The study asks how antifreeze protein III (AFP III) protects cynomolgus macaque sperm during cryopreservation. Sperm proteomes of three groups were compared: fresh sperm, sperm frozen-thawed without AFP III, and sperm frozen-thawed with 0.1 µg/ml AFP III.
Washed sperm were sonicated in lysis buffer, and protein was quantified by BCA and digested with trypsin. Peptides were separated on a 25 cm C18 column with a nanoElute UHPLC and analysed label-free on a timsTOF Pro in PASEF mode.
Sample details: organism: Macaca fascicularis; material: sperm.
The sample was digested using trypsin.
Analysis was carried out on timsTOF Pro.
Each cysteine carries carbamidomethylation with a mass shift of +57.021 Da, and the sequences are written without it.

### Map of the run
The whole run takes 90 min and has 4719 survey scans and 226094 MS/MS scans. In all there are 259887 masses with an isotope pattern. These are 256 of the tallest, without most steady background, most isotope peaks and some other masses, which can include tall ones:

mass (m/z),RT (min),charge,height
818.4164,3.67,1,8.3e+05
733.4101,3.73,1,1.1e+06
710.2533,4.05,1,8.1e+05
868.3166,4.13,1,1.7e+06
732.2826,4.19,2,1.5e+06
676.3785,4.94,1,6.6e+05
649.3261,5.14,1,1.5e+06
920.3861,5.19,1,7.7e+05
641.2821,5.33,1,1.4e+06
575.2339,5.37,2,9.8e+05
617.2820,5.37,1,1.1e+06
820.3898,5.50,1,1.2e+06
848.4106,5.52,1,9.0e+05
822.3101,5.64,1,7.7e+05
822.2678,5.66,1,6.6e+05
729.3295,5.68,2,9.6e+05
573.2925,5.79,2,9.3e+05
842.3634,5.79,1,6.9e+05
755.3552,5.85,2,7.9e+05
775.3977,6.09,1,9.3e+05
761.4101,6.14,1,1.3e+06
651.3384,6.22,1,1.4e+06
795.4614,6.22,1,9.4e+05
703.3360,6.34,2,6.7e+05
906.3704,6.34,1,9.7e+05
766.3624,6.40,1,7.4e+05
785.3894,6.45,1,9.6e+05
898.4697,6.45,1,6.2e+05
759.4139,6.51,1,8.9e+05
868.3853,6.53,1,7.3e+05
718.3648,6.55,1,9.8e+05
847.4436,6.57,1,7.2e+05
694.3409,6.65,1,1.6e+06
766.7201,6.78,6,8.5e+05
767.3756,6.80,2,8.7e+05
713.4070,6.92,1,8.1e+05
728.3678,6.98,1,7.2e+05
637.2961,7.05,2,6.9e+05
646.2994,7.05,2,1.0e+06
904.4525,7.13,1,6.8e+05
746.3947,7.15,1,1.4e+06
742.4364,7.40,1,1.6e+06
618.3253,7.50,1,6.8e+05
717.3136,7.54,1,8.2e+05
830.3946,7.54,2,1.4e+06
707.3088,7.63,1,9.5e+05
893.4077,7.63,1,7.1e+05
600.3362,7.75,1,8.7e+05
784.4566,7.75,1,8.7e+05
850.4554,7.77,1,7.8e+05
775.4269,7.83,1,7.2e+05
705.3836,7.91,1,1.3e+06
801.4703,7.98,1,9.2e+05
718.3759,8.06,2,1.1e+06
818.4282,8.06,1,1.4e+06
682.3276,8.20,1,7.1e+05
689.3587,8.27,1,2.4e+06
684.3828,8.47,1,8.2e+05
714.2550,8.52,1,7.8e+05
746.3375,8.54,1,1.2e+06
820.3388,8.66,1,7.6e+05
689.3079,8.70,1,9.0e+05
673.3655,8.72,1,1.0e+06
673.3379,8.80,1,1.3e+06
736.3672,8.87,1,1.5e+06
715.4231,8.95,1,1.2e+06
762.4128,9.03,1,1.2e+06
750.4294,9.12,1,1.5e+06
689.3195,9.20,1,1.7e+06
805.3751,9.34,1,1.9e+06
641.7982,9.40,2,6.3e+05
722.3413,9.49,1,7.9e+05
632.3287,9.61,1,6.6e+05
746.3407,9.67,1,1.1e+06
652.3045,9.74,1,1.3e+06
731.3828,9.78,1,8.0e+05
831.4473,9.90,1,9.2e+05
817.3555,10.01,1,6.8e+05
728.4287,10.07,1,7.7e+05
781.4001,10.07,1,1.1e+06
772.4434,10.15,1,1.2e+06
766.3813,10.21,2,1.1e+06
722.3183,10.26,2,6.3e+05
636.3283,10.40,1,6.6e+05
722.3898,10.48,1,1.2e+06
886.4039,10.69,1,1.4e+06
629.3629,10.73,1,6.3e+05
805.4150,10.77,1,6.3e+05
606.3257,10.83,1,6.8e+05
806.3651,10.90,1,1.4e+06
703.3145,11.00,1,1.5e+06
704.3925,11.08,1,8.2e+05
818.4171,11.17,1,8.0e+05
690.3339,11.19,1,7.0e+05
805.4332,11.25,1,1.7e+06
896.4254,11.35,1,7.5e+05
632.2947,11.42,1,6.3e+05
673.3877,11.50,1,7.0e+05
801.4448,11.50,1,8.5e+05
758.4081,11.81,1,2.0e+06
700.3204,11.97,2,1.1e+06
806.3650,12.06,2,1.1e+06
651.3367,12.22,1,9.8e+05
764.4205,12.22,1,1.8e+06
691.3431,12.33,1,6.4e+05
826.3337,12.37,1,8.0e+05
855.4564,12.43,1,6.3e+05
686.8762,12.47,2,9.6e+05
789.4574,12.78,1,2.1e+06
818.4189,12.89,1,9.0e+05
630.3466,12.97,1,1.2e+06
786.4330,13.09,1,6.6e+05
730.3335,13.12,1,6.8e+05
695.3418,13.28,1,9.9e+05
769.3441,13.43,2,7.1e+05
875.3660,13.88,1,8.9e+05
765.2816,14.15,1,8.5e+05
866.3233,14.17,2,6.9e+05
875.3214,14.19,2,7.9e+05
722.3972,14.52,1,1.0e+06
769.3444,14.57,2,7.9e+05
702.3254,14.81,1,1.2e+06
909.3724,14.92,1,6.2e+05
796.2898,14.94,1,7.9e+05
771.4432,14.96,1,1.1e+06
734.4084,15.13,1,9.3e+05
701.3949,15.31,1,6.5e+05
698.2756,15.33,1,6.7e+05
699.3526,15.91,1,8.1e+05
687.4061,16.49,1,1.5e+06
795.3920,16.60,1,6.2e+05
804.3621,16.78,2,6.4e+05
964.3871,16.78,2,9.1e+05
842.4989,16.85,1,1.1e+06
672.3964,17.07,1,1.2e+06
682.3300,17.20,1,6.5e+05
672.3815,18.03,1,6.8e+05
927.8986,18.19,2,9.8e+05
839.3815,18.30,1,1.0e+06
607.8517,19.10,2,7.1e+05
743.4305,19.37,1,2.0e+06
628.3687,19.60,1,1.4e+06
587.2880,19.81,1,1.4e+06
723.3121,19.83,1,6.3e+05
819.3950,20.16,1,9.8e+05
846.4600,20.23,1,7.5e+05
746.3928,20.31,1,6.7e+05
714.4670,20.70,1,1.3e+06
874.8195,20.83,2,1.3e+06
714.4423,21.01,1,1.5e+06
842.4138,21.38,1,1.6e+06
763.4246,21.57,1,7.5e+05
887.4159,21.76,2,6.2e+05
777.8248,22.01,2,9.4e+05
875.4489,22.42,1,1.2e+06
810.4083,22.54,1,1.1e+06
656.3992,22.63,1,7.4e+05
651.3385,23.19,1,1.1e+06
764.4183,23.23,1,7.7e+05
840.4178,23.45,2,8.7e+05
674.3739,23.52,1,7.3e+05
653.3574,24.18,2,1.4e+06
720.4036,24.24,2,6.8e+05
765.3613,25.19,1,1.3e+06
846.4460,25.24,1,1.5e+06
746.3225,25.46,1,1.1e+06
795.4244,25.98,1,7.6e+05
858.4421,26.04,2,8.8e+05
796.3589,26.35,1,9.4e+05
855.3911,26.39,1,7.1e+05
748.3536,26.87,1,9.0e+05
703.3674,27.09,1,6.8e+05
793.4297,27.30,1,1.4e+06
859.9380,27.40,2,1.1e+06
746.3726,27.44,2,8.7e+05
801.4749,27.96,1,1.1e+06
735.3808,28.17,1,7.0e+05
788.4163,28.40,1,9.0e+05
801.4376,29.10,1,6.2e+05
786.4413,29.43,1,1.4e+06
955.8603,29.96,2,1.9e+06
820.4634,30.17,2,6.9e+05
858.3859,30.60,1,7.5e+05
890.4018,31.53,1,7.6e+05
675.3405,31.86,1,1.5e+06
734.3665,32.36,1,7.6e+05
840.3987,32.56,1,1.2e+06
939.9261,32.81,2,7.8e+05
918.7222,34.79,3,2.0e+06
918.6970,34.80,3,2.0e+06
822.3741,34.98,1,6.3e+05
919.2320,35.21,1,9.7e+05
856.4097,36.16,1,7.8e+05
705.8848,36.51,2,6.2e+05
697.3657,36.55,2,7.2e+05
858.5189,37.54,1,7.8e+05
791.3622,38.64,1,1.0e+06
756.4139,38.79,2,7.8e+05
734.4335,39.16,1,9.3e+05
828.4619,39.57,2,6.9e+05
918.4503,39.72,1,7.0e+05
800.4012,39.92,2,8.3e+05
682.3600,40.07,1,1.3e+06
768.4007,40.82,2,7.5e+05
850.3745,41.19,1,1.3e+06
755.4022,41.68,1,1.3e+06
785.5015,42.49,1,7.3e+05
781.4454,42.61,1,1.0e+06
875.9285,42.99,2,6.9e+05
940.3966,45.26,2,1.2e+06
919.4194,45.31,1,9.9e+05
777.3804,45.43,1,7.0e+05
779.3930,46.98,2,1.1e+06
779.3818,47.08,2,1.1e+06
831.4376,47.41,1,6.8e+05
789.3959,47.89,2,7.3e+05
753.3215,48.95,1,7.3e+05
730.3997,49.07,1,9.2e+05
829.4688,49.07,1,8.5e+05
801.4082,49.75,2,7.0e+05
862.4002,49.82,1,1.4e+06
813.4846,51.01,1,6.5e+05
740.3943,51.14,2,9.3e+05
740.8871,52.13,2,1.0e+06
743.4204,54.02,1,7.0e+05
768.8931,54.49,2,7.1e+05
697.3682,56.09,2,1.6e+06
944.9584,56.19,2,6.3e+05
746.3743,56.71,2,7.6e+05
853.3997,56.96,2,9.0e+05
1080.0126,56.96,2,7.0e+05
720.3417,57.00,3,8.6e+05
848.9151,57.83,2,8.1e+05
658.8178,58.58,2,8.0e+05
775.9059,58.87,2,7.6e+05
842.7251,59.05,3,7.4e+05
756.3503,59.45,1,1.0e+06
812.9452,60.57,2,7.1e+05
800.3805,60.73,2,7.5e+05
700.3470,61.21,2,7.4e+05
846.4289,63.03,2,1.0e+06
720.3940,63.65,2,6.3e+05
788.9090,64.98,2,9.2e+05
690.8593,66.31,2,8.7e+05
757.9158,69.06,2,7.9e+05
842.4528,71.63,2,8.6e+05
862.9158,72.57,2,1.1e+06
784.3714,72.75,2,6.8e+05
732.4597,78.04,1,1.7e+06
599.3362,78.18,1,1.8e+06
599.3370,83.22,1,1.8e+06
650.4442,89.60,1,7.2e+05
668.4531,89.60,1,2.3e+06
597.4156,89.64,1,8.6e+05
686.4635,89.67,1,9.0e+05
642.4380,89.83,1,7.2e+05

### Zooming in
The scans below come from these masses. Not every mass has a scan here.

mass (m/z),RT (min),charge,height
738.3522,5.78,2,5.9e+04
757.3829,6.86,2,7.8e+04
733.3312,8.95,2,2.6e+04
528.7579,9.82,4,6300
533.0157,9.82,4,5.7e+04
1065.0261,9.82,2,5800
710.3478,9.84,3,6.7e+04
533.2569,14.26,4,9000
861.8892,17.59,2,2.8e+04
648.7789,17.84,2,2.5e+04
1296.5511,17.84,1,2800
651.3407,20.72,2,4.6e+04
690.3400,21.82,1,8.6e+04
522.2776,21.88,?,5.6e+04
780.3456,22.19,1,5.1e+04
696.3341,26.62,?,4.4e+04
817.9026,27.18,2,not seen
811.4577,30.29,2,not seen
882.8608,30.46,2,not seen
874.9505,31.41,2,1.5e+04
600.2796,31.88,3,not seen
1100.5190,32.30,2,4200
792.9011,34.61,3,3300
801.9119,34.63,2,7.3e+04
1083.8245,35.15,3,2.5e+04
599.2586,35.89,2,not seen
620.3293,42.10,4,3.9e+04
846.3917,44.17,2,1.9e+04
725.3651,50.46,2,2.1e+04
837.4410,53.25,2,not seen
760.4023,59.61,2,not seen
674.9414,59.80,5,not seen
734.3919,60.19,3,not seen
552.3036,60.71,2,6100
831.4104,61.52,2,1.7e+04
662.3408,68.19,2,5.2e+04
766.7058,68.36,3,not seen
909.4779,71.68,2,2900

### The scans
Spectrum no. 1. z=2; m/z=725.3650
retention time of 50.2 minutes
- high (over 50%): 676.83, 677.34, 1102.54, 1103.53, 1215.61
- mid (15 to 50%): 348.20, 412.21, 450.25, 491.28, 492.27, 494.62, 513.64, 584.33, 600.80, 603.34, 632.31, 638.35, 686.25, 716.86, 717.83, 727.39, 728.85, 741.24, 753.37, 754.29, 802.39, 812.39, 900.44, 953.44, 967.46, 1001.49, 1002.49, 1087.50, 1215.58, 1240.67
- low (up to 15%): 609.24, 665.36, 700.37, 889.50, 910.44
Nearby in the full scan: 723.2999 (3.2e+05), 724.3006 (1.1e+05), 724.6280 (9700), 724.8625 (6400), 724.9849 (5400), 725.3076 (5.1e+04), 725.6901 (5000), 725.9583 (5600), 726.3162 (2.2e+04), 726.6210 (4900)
Assignment: PHITTFDFSGVTK
ID confidence: 99%
Peak labels:
b3 348.20
y5 491.28
y6 638.35
y12++ 676.83
y12++ 13C 677.34
precursor-NH3++ 716.86
y7 753.37
b7 812.39
y8 900.44
y9 1001.49
y9 13C 1002.49
y10 1102.54
b10 1103.53
y11 1215.61

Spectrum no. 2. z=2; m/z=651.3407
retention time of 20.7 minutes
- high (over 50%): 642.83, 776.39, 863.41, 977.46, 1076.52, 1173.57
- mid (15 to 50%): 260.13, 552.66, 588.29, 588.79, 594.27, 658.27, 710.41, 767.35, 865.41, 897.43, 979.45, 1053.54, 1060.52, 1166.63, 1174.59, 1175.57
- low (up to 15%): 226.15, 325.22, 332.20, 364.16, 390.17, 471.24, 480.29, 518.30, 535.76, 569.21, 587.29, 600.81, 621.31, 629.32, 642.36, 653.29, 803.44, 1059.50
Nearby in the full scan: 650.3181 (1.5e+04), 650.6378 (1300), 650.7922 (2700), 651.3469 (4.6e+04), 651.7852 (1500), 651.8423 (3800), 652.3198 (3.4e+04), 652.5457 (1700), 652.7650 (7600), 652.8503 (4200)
Assignment: KPVNSEEMVLR
ID confidence: 99%
Peak labels:
b2 226.15
b3 325.22
y4 518.30
y10++ 587.29
precursor-NH3++ 642.83
b7-NH3 767.35
y6 776.39
y7 863.41
y8 977.46
y9-NH3 1059.50
y9 1076.52
y10 1173.57

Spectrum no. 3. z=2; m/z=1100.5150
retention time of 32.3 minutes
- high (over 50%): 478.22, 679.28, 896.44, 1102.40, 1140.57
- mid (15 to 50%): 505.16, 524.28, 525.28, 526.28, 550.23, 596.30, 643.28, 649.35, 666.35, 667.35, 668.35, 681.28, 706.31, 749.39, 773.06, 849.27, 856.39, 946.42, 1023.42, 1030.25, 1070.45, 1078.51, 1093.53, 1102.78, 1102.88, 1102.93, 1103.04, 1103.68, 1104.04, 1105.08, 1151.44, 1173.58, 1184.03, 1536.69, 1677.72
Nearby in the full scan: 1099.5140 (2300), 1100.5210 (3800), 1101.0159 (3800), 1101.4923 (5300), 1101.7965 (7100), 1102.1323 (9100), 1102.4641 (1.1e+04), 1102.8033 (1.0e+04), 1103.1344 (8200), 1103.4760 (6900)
Assignment: TAIHTAATEMLGGPGIESQCR
ID confidence: 90%
Peak labels:
b5 524.28
y4 550.23
b7 666.35
y5 679.28
b8-H2O 749.39
b9 896.44
y8 946.42
b11 1140.57
y11 1173.58

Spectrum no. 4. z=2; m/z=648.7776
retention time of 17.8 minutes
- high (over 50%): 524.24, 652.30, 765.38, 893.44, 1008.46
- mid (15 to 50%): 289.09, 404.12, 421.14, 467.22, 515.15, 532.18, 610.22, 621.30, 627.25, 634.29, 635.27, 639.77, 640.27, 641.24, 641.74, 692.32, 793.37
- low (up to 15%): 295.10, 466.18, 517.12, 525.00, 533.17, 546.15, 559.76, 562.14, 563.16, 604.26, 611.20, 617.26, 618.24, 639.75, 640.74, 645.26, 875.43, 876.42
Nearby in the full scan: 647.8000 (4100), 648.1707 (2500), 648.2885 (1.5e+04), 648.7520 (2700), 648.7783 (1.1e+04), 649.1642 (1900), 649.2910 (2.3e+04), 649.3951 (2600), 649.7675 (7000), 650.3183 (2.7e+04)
Assignment: CQDQLQGYER
ID confidence: 99%
Peak labels:
b2 289.09
b3 404.12
y3 467.22
b4-NH3 515.15
y4 524.24
b4 532.18
y9-H2O++ 559.76
b5-H2O 627.25
y5-H2O 634.29
y5-NH3 635.27
precursor-H2O++ 639.77
precursor-NH3++ 640.27
b5 645.26
y5 652.30
y6 765.38
y7-H2O 875.43
y7-NH3 876.42
y7 893.44
y8 1008.46

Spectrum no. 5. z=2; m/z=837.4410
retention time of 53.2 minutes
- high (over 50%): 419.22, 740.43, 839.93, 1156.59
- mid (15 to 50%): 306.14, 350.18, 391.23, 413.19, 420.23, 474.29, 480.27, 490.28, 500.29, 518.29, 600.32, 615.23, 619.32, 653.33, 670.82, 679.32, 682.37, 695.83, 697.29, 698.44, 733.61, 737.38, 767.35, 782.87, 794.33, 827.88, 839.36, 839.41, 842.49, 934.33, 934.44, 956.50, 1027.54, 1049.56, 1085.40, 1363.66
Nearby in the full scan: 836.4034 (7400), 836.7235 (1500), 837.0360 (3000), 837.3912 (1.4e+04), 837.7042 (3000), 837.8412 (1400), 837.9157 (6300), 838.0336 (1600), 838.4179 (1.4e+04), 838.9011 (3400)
Assignment: TGFIVEADTPGIQIGR
ID confidence: 90%
Peak labels:
b3 306.14
b4 419.22
b5-H2O 500.29
b5 518.29
y12-H2O++ 619.32
y7 740.43
b9 934.44
y9 956.50
y10 1027.54
y11 1156.59

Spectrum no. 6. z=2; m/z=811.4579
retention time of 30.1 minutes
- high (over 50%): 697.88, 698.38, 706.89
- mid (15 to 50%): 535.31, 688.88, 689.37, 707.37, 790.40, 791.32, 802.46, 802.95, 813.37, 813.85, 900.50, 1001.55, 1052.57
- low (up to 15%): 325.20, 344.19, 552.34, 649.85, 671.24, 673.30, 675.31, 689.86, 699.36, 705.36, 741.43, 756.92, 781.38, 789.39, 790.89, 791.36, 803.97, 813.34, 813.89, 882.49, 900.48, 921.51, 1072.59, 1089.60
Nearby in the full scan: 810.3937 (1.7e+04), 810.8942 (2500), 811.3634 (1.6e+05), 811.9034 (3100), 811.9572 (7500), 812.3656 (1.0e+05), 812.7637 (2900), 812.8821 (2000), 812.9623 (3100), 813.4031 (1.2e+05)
Assignment: KVPQVS(-18.01)TPTLVEVSR
ID confidence: 35%
Alternative assignments: other (65%)
Peak labels:
y3-NH3 344.19
b5 552.34
y13-H2O++ 688.88
y13-NH3++ 689.37
y13++ 697.88
precursor-H2O++ 802.46
precursor-NH3++ 802.95
y8-H2O 882.49
y8 900.50
y9 1001.55
y10-H2O 1052.57

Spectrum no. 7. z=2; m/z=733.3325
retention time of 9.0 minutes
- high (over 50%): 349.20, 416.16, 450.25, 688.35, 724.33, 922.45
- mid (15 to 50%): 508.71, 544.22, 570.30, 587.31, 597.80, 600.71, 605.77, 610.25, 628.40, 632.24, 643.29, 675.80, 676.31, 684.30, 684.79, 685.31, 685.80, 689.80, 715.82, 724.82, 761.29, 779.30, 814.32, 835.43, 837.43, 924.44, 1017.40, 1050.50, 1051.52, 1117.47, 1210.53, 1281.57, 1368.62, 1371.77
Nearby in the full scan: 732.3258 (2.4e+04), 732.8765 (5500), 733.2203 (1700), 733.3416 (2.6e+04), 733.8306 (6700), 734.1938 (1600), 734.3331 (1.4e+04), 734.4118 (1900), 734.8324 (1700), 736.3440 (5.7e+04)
Assignment: PSACQSFTHTTTK
ID confidence: 99%
Peak labels:
y3 349.20
b4 416.16
y4 450.25
b9++ 508.71
b5 544.22
y5 587.31
y10++ 605.77
y12-H2O++ 675.80
y12-NH3++ 676.31
y6 688.35
precursor-H2O++ 724.33
precursor-NH3++ 724.82
b7-NH3 761.29
y7 835.43
y8 922.45
y9 1050.50
b10 1117.47
y10 1210.53
y11 1281.57
y12 1368.62

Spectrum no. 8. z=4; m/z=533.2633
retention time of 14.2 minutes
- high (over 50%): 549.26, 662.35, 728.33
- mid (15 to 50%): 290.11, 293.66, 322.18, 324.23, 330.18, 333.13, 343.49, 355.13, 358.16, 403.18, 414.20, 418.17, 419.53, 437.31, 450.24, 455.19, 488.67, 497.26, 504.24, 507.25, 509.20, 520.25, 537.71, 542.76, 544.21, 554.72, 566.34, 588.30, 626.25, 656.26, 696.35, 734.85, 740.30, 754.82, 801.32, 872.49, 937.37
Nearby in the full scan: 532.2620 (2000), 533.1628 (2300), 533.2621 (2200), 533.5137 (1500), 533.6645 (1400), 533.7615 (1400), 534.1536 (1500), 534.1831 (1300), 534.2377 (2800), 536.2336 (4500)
Assignment: ALHQYN(+0.98)QQHHPLLLECK
ID confidence: 85%
Alternative assignments: other (15%)
Peak labels:
y2-NH3 290.11
b3 322.18
int. PLL 324.23
int. QHH 403.18
y3-H2O 418.17
int. PLLL 437.31
b4 450.24
y4 549.26
y5 662.35
b6 728.33
b12++ 734.85
y7 872.49

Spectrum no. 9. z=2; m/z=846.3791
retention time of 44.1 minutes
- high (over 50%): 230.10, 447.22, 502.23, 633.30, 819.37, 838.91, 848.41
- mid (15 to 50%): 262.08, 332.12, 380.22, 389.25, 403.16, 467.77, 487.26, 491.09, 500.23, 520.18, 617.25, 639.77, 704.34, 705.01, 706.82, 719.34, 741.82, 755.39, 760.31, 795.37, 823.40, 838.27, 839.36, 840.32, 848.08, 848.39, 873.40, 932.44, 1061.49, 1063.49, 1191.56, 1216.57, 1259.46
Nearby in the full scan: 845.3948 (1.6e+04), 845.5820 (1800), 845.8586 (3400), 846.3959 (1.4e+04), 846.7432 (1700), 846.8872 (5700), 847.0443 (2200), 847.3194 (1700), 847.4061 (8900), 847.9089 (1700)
Assignment: VMEAAEELDAWQSGR
ID confidence: 99%
Peak labels:
int. MEAA 403.16
y4 447.22
b5 502.23
y5 633.30
y6 704.34
b7 760.31
y7 819.37
b8 873.40
y8 932.44
y9 1061.49

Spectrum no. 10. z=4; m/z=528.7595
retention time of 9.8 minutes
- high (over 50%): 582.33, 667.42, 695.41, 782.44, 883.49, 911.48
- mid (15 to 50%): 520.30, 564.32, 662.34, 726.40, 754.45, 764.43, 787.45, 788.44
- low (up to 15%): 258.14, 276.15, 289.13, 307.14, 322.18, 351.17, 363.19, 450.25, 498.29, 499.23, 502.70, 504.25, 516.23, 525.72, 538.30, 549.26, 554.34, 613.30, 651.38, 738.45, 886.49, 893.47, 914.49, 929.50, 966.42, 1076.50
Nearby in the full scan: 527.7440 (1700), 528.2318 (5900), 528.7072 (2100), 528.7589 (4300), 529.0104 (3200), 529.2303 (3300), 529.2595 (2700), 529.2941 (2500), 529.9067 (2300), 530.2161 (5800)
Assignment: ALHQYN(-17.03)QQHHPLLLECK
ID confidence: 15%
Alternative assignments: ALHQYNQ(-17.03)QHHPLLLECK (10%); ALHQYNQQ(-17.03)HHPLLLECK (10%); other (65%)
The doubt is over which residue is modified.
Peak labels (first sequence):
y2 307.14
b3 322.18
y4 549.26
b5 613.30
y5 662.34
b8 966.42

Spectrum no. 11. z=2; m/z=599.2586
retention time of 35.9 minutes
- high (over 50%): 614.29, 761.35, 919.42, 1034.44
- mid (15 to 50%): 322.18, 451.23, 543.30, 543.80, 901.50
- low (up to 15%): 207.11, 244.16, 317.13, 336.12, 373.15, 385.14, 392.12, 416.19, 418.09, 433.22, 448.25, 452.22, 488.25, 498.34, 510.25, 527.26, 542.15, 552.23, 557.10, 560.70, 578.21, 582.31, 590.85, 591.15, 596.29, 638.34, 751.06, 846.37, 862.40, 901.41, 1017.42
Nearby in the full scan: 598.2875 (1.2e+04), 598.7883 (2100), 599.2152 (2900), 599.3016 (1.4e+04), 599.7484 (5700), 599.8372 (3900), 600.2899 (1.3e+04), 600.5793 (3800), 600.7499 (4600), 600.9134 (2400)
Assignment: YDGTFYEFR
ID confidence: 99%
Peak labels:
b3 336.12
y3-H2O 433.22
y4 614.29
y5 761.35
y6 862.40
y7-H2O 901.41
y7 919.42
y8-NH3 1017.42
y8 1034.44

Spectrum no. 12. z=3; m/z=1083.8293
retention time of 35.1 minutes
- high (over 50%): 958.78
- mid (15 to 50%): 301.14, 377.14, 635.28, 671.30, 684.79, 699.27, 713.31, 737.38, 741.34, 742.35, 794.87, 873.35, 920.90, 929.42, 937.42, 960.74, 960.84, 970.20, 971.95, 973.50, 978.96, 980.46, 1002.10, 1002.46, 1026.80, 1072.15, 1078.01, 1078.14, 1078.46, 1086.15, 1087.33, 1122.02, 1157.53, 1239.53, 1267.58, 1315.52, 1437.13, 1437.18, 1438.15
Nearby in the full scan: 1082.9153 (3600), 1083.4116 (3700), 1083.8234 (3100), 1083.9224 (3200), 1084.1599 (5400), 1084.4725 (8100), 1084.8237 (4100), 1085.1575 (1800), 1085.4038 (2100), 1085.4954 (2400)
Assignment: SSAMPQNYQDSLGHEVIVNNQCSTNSLQK
ID confidence: 60%
Alternative assignments: other (40%)
Peak labels:
b4 377.14
b7-NH3 699.27
b17-NH3++ 920.90
b17++ 929.42
y8 937.42
b18++ 978.96
precursor-NH3+++ 1078.14
y20++ 1122.02
y22++ 1267.58
y25++ 1437.18

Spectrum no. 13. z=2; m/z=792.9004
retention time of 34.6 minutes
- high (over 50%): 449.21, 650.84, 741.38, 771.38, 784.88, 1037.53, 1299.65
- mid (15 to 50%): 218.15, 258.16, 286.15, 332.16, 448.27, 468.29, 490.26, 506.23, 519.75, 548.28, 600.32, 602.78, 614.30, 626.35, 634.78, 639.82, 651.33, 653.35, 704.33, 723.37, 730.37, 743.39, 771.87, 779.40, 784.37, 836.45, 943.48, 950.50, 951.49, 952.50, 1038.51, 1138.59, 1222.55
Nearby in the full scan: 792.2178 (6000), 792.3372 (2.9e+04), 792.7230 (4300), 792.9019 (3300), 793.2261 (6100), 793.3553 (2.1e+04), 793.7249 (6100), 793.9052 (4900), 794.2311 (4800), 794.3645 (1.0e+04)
Assignment: VWYVSNID(-18.01)GTHIAK
ID confidence: 80%
Alternative assignments: VWYVSNIDGT(-18.01)HIAK (10%); other (10%)
The doubt is over which residue is modified.
Peak labels (first sequence):
y2 218.15
a2 258.16
b2 286.15
b3 449.21
y4 468.29
b4 548.28
y6 626.35
y7 723.37
y8 836.45
y9 950.50
y10 1037.53
y12 1299.65

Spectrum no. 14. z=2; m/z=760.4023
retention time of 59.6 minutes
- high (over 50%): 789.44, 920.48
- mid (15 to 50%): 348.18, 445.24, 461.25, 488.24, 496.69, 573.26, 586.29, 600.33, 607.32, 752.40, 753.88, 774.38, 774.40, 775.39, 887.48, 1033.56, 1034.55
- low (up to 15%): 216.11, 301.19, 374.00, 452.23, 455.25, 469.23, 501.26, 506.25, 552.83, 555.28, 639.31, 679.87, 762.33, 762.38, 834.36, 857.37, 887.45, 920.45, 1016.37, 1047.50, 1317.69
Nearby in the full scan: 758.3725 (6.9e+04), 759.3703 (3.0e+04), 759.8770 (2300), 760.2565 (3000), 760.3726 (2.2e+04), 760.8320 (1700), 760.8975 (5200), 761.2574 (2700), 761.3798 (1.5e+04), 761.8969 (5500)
Assignment: VAASSAIMGLIETTR
ID confidence: 90%
Peak labels:
y8-NH3++ 452.23
b6-H2O 469.23
y4-H2O 488.24
y4 506.25
b7 600.33
y7 789.44
y8 920.48
y9 1033.56

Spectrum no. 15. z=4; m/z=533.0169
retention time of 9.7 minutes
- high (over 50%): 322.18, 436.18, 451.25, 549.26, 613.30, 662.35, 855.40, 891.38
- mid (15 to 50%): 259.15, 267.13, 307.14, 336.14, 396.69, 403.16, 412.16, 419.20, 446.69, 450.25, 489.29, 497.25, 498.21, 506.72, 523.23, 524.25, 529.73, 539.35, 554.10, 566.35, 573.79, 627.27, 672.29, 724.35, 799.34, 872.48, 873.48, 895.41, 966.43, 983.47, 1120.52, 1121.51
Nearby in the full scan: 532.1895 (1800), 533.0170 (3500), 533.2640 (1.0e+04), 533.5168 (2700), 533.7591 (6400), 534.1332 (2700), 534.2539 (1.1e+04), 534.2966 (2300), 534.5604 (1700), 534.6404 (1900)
Against scan 8, this peptide measures about 0.99 Da lighter. Recurring here: that scan's b3, b4, y4, y5 and y7.
Assignment: ALHQYNQQHHPLLLECK
ID confidence: 99%
Peak labels:
y2 307.14
b3 322.18
int. LEC 403.16
b7-H2O++ 419.20
y3 436.18
b4 450.25
y4 549.26
int. PLLLE 566.35
y9++ 573.79
b5 613.30
y5 662.35
b7 855.40
y7 872.48
b8-NH3 966.43
b8 983.47
b9 1120.52

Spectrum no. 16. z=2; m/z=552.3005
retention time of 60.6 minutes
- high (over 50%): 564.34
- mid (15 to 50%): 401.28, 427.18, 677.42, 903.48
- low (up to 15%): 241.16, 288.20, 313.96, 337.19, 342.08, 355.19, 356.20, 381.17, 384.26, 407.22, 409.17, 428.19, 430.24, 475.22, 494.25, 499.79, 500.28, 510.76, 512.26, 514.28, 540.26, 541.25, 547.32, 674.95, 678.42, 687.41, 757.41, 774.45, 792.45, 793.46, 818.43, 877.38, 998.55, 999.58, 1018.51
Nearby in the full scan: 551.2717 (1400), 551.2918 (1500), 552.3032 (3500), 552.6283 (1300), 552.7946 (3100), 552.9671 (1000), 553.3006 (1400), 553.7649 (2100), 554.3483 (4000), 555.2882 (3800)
Assignment: DLT(-18.01)DIYLLR
ID confidence: 45%
Alternative assignments: D(-18.01)LTDIYLLR (30%); DLTD(-18.01)IYLLR (10%)
The doubt is over which residue is modified.
Peak labels (first sequence):
y2 288.20
y3-NH3 384.26
y3 401.28
b4-H2O 409.17
b4 427.18
int. T(-18.01)DIY 475.22
a5 512.26
b5 540.26
y4-NH3 547.32
y4 564.34
y5 677.42
y6-H2O 774.45
y6 792.45

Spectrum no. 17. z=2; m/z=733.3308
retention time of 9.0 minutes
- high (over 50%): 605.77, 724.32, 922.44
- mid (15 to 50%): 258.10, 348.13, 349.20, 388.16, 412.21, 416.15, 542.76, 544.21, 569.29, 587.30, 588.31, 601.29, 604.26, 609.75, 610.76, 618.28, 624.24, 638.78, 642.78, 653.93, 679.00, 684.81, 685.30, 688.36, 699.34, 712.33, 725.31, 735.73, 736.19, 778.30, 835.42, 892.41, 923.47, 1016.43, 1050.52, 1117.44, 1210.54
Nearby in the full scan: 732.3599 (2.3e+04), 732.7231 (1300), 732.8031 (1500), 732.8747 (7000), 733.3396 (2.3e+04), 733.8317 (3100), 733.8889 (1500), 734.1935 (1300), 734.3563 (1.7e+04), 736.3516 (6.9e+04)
The same precursor as scan 7 and at about the same time. The peaks in common include scan 7's y3, y5, y6, y7, y8, y9, y10 and y10++.
Assignment: PSACQSFTHTTTK
ID confidence: 99%
Peak labels:
y3 349.20
a4 388.16
b4 416.15
b5 544.21
y5-H2O 569.29
y5 587.30
y10++ 605.77
b11++ 609.75
y12++ 684.81
y6 688.36
precursor-H2O++ 724.32
b7 778.30
y7 835.42
y8 922.44
b9 1016.43
y9 1050.52
b10 1117.44
y10 1210.54

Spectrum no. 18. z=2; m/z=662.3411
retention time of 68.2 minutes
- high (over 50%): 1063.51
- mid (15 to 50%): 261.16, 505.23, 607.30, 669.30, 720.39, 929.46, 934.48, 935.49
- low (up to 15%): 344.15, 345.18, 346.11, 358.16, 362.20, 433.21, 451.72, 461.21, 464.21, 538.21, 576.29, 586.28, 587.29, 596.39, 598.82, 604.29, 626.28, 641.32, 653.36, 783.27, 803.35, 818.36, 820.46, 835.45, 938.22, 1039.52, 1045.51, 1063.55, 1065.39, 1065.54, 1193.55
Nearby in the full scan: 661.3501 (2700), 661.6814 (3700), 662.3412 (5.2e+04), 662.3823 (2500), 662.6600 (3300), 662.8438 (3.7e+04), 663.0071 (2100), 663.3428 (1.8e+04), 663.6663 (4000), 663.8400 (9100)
Assignment: FLEDVITEMVK
ID confidence: 99%
Peak labels:
b2 261.16
a3 362.20
b4 505.23
a5 576.29
b5-H2O 586.28
b5 604.29
y5 607.30
y6 720.39
b8-H2O 929.46
y8 934.48
y9-H2O 1045.51
y9 1063.51

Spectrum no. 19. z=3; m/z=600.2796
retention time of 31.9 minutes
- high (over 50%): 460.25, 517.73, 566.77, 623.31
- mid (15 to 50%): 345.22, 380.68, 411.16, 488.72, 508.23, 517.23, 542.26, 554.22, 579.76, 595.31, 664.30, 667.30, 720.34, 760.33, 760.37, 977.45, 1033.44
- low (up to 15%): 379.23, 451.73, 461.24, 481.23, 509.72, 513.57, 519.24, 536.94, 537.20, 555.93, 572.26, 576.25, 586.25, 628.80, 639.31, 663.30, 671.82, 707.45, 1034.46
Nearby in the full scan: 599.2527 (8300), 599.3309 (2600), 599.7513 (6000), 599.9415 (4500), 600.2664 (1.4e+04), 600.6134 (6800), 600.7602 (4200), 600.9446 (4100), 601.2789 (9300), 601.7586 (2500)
Assignment: IMDPN(-17.03)IVGSEHYDVAR
ID confidence: 75%
Alternative assignments: other (25%)
Peak labels:
y3 345.22
y6++ 380.68
y4 460.25
y8++ 488.72
y9-H2O++ 508.23
y9++ 517.23
b5-NH3 537.20
b5 554.22
y10++ 566.77
b11-H2O++ 579.76
y5 623.31
a6 639.31
y12-NH3++ 663.30
b6 667.30
y12++ 671.82
y13++ 720.34
y6 760.37
y9 1033.44

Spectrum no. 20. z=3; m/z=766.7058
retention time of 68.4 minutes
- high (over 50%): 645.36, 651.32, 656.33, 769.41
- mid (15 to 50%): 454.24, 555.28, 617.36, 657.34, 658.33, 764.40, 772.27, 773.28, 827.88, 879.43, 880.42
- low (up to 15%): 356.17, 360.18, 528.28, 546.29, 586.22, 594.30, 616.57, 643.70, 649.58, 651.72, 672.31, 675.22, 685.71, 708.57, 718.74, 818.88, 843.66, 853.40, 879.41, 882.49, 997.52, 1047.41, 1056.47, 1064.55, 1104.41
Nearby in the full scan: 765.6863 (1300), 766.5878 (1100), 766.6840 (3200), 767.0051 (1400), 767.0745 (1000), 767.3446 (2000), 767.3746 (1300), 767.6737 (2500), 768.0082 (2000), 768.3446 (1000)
Assignment: APITYVPPEDSMDLLTTVQAH
ID confidence: 90%
Peak labels:
y4 454.24
b5-H2O 528.28
b5 546.29
y5 555.28
a6 617.36
b6 645.36
y6 656.33
int. PEDSMD 675.22
y7 769.41
y15-NH3++ 818.88
y8 882.49
y9 997.52

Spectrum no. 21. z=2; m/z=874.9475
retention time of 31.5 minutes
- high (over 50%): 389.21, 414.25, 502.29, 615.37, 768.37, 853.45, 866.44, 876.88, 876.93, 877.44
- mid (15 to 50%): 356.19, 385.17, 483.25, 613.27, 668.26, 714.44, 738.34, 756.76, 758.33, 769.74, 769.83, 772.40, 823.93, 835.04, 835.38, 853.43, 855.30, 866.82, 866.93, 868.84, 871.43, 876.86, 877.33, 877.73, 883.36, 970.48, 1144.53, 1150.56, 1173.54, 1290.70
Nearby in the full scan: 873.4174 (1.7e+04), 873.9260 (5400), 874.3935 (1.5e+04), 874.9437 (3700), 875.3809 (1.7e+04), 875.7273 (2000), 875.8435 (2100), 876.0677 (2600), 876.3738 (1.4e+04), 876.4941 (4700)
Assignment: VCAQSNK(+43.01)GFVIINQK
ID confidence: 35%
Alternative assignments: other (65%)
Peak labels:
y3 389.21
y5 615.37
y6 714.44
precursor-NH3++ 866.44
y11 1290.70

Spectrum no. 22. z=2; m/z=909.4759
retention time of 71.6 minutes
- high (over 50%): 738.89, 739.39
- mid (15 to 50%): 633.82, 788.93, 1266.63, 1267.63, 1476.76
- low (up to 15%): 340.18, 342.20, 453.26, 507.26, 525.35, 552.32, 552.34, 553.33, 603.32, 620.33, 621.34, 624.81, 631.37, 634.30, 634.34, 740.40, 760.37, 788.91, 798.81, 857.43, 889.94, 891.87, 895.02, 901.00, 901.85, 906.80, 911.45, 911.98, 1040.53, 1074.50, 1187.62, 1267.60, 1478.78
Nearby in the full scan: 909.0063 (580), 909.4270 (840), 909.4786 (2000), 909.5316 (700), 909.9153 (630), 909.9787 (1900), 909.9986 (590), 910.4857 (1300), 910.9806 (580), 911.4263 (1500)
Assignment: ELVPLPEYSGIISLCK
ID confidence: 90%
Peak labels:
b3 342.20
y4 507.26
b5 552.34
y5-NH3 603.32
y5 620.33
y11-H2O++ 624.81
b6-H2O 631.37
y11++ 633.82
y13++ 738.89
y13++ 13C 739.39
y9 1040.53
y11 1266.63
y11 13C 1267.63
y13 1476.76

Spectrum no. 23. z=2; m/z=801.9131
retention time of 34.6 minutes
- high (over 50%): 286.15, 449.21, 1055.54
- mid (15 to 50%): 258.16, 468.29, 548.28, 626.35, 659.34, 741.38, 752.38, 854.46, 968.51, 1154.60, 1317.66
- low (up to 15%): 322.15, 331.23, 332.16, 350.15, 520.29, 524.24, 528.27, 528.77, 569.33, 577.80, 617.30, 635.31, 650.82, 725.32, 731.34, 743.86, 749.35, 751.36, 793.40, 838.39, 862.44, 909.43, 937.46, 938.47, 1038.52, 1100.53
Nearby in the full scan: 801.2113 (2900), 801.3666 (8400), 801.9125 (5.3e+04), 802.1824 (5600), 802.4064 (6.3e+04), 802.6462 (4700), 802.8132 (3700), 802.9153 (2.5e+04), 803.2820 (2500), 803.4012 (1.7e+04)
Assignment: VWYVSNIDGTHIAK
ID confidence: 99%
Peak labels:
a2 258.16
b2 286.15
y3 331.23
b3 449.21
y4 468.29
a4 520.29
y10++ 528.27
b4 548.28
y5 569.33
y11++ 577.80
b5-H2O 617.30
y6 626.35
b5 635.31
y12-NH3++ 650.82
y12++ 659.34
b6-H2O 731.34
y7 741.38
y13-NH3++ 743.86
b6 749.35
y13++ 752.38
precursor-NH3++ 793.40
y8 854.46
b7 862.44
y9 968.51
y10 1055.54
y11 1154.60
y12 1317.66

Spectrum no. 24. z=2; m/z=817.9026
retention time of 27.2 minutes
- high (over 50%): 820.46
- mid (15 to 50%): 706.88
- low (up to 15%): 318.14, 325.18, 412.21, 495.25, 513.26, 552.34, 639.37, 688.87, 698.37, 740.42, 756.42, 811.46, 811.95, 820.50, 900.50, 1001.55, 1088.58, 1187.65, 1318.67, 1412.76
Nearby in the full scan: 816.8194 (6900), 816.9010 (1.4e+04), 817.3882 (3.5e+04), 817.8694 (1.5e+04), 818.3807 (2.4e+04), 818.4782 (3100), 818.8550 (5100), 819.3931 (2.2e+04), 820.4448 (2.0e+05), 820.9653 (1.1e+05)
Assignment: unidentified

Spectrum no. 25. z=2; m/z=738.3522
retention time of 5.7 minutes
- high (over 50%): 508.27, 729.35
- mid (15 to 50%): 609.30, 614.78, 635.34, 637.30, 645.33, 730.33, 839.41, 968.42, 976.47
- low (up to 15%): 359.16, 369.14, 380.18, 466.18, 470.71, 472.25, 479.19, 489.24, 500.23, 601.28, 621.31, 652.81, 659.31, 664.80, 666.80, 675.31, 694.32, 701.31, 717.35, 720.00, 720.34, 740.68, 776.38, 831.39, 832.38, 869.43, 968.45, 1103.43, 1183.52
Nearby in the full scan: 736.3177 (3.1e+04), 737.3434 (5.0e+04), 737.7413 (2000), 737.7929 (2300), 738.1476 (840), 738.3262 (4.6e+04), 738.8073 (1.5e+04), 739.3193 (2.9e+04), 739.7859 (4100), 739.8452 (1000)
Assignment: GTNNIHGHHPYTK
ID confidence: 99%
Peak labels:
b4-H2O 369.14
b5 500.23
y4 508.27
b11++ 614.78
b6 637.30
y5 645.33
y11++ 659.31
b7 694.32
precursor-H2O++ 729.35
b8 831.39
y7 839.41
b9 968.45
y8 976.47

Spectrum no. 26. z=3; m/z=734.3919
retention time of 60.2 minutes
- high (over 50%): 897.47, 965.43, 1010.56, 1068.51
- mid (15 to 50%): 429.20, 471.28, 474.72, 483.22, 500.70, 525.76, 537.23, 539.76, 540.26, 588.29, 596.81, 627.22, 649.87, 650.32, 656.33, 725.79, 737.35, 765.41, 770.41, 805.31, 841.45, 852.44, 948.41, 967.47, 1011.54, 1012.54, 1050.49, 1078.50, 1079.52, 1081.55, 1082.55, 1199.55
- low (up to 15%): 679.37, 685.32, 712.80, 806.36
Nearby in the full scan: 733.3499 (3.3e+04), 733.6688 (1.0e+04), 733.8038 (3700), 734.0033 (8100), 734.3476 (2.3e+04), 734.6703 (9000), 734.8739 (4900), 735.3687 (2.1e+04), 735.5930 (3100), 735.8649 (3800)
Assignment: unidentified

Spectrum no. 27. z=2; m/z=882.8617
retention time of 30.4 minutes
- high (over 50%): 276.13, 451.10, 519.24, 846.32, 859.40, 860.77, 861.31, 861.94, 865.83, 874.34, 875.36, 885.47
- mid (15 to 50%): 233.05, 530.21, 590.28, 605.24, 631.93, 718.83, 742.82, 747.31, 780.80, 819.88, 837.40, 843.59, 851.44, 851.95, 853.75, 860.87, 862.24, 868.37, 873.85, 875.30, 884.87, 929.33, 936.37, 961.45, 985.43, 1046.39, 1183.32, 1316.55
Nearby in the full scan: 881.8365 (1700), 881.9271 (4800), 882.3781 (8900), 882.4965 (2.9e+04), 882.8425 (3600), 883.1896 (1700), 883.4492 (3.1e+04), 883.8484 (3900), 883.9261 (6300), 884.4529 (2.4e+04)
Assignment: QCSVSMSEHEANTER
ID confidence: 45%
Alternative assignments: other (55%)
Peak labels:
y4 519.24
y5 590.28
precursor-H2O++ 873.85
precursor-NH3++ 874.34
y8 985.43
b9 1046.39

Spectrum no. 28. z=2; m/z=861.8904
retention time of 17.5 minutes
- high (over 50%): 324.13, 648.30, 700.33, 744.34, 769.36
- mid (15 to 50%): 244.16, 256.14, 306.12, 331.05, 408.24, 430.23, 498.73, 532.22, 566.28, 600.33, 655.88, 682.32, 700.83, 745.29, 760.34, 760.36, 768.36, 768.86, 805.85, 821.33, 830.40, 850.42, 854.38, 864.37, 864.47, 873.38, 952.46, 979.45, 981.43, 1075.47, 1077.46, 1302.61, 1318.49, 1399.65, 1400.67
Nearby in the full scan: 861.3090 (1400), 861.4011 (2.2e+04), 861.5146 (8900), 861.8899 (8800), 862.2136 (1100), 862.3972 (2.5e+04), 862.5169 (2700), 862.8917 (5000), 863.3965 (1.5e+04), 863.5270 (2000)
Assignment: GEHPQVTTEPCGPWK
ID confidence: 90%
Peak labels:
b3-H2O 306.12
b3 324.13
y3 430.23
b5-NH3 532.22
b6 648.30
y12++ 700.33
y6 744.34
y13-NH3++ 760.36
y13++ 768.86
b8 850.42
y7 873.38
b9 979.45
y9 1075.47
y11 1302.61
y12 1399.65
y12 13C 1400.67

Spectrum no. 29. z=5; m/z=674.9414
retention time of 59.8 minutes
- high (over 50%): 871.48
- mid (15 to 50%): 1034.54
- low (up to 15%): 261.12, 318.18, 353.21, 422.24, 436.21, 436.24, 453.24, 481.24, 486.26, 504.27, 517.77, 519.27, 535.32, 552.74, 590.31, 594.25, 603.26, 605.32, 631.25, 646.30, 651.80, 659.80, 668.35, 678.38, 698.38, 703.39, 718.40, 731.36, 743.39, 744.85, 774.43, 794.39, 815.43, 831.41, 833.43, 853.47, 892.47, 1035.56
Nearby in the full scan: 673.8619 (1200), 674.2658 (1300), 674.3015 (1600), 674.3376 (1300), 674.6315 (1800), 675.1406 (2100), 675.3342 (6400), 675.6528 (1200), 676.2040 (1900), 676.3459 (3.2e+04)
Assignment: KDEFDNAHFTLLGVPNKPLQCLDITATGQK
ID confidence: 90%
Peak labels:
y5-H2O 486.26
y5 504.27
b10-H2O++ 594.25
b10++ 603.26
y6 605.32
b11++ 659.80
y7 718.40
b13++ 744.85
b14++ 794.39
y8-H2O 815.43
y8 833.43
y16++ 892.47

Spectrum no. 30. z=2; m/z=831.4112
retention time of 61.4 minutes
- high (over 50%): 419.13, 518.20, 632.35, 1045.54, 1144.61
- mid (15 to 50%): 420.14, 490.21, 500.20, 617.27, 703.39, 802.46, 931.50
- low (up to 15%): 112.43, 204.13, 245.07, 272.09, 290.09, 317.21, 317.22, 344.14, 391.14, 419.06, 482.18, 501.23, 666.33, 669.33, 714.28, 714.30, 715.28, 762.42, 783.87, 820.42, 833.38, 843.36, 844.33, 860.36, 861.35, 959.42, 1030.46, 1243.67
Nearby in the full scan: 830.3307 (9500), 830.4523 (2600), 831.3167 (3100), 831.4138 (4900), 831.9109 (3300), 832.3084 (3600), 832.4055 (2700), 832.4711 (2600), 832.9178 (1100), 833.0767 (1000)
Assignment: SSDEVVNEVASDILGK
ID confidence: 99%
Peak labels:
y2 204.13
int. DE 245.07
b3-H2O 272.09
b3 290.09
y3 317.21
int. DEV 344.14
a4 391.14
b4 419.13
a5 490.21
b5-H2O 500.20
b5 518.20
b6 617.27
y6 632.35
y7 703.39
b7-NH3 714.28
y8 802.46
b8 860.36
y9 931.50
b9 959.42
b10 1030.46
y10 1045.54
y11 1144.61
y12 1243.67

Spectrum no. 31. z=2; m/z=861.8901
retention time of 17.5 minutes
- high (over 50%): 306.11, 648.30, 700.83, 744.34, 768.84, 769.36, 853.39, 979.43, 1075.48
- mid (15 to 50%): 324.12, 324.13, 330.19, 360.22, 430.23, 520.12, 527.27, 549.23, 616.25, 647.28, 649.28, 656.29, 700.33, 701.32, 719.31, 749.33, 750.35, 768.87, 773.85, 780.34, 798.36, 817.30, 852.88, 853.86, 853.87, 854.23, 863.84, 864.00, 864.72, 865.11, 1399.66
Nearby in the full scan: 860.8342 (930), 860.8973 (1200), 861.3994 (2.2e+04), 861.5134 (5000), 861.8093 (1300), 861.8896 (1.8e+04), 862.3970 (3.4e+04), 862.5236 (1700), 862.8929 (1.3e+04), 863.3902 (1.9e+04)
Same precursor as scan 28 and at about the same time. The peaks in common include that scan's b3, b6, y3, y6, y9, y12, y12++ and y13++.
Assignment: GEHPQVTTEPCGPWK
ID confidence: 90%
Peak labels:
b3-H2O 306.11
b3 324.13
y3 430.23
int. PQVTT 527.27
b5 549.23
b12++ 647.28
b6 648.30
y12++ 700.33
y6 744.34
y13++ 768.87
b14-NH3++ 780.34
precursor-H2O++ 852.88
precursor-NH3++ 853.39
b9 979.43
y9 1075.48
y12 1399.66

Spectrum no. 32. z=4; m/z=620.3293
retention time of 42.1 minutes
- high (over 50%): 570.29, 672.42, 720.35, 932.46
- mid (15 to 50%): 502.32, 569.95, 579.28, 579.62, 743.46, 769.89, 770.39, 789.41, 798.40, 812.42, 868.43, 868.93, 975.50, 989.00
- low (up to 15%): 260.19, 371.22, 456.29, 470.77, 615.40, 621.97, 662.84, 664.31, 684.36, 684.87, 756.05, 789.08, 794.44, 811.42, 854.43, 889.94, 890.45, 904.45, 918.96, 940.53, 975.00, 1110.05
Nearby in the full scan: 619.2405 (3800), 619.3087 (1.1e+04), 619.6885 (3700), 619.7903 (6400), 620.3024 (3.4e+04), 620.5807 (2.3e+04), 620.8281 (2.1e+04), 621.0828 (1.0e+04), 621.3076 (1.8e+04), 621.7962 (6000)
Assignment: IVSRPEELREDDVGT(-18.01)GAGLLEIK
ID confidence: 85%
Alternative assignments: other (15%)
Peak labels:
y2 260.19
y3-H2O 371.22
b4 456.29
y10++ 470.77
y4 502.32
b16+++ 579.28
b16+++ 13C 579.62
y5 615.40
b18+++ 621.97
b11++ 662.84
y6 672.42
b12++ 720.35
y7 743.46
y21+++ 756.05
b13++ 769.89
b13++ 13C 770.39
y22+++ 789.08
b14++ 798.40
b7 811.42
b16++ 868.43
b16++ 13C 868.93
y17-NH3++ 890.45
b18++ 932.46
y10 940.53
b19++ 989.00
b21++ 1110.05

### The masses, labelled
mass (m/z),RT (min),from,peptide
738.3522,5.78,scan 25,GTNNIHGHHPYTK
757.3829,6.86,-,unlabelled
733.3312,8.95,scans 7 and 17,PSACQSFTHTTTK
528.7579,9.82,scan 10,ALHQYN(-17.03)QQHHPLLLECK (only a guess)
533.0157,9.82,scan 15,ALHQYNQQHHPLLLECK
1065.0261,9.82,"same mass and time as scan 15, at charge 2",ALHQYNQQHHPLLLECK
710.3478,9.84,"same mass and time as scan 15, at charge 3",ALHQYNQQHHPLLLECK
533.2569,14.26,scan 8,ALHQYN(+0.98)QQHHPLLLECK
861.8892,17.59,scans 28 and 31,GEHPQVTTEPCGPWK
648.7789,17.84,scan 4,CQDQLQGYER
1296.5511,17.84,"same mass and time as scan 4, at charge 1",CQDQLQGYER
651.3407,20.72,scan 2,KPVNSEEMVLR
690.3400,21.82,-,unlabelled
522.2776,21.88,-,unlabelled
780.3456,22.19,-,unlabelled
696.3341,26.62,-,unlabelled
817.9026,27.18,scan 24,unlabelled
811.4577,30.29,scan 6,KVPQVS(-18.01)TPTLVEVSR (only a guess)
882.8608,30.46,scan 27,QCSVSMSEHEANTER (only a guess)
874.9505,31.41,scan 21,VCAQSNK(+43.01)GFVIINQK (only a guess)
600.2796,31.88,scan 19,IMDPN(-17.03)IVGSEHYDVAR (uncertain)
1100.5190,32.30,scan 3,TAIHTAATEMLGGPGIESQCR
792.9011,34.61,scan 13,VWYVSNID(-18.01)GTHIAK (site uncertain)
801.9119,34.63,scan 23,VWYVSNIDGTHIAK
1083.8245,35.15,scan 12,SSAMPQNYQDSLGHEVIVNNQCSTNSLQK (uncertain)
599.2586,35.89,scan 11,YDGTFYEFR
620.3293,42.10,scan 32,IVSRPEELREDDVGT(-18.01)GAGLLEIK
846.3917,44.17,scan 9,VMEAAEELDAWQSGR
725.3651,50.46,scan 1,PHITTFDFSGVTK
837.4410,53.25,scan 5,TGFIVEADTPGIQIGR
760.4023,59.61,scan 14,VAASSAIMGLIETTR
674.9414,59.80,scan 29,KDEFDNAHFTLLGVPNKPLQCLDITATGQK
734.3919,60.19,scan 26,unlabelled
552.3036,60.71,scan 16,DLT(-18.01)DIYLLR (site uncertain)
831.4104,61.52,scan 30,SSDEVVNEVASDILGK
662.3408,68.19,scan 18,FLEDVITEMVK
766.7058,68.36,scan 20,APITYVPPEDSMDLLTTVQAH
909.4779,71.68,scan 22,ELVPLPEYSGIISLCK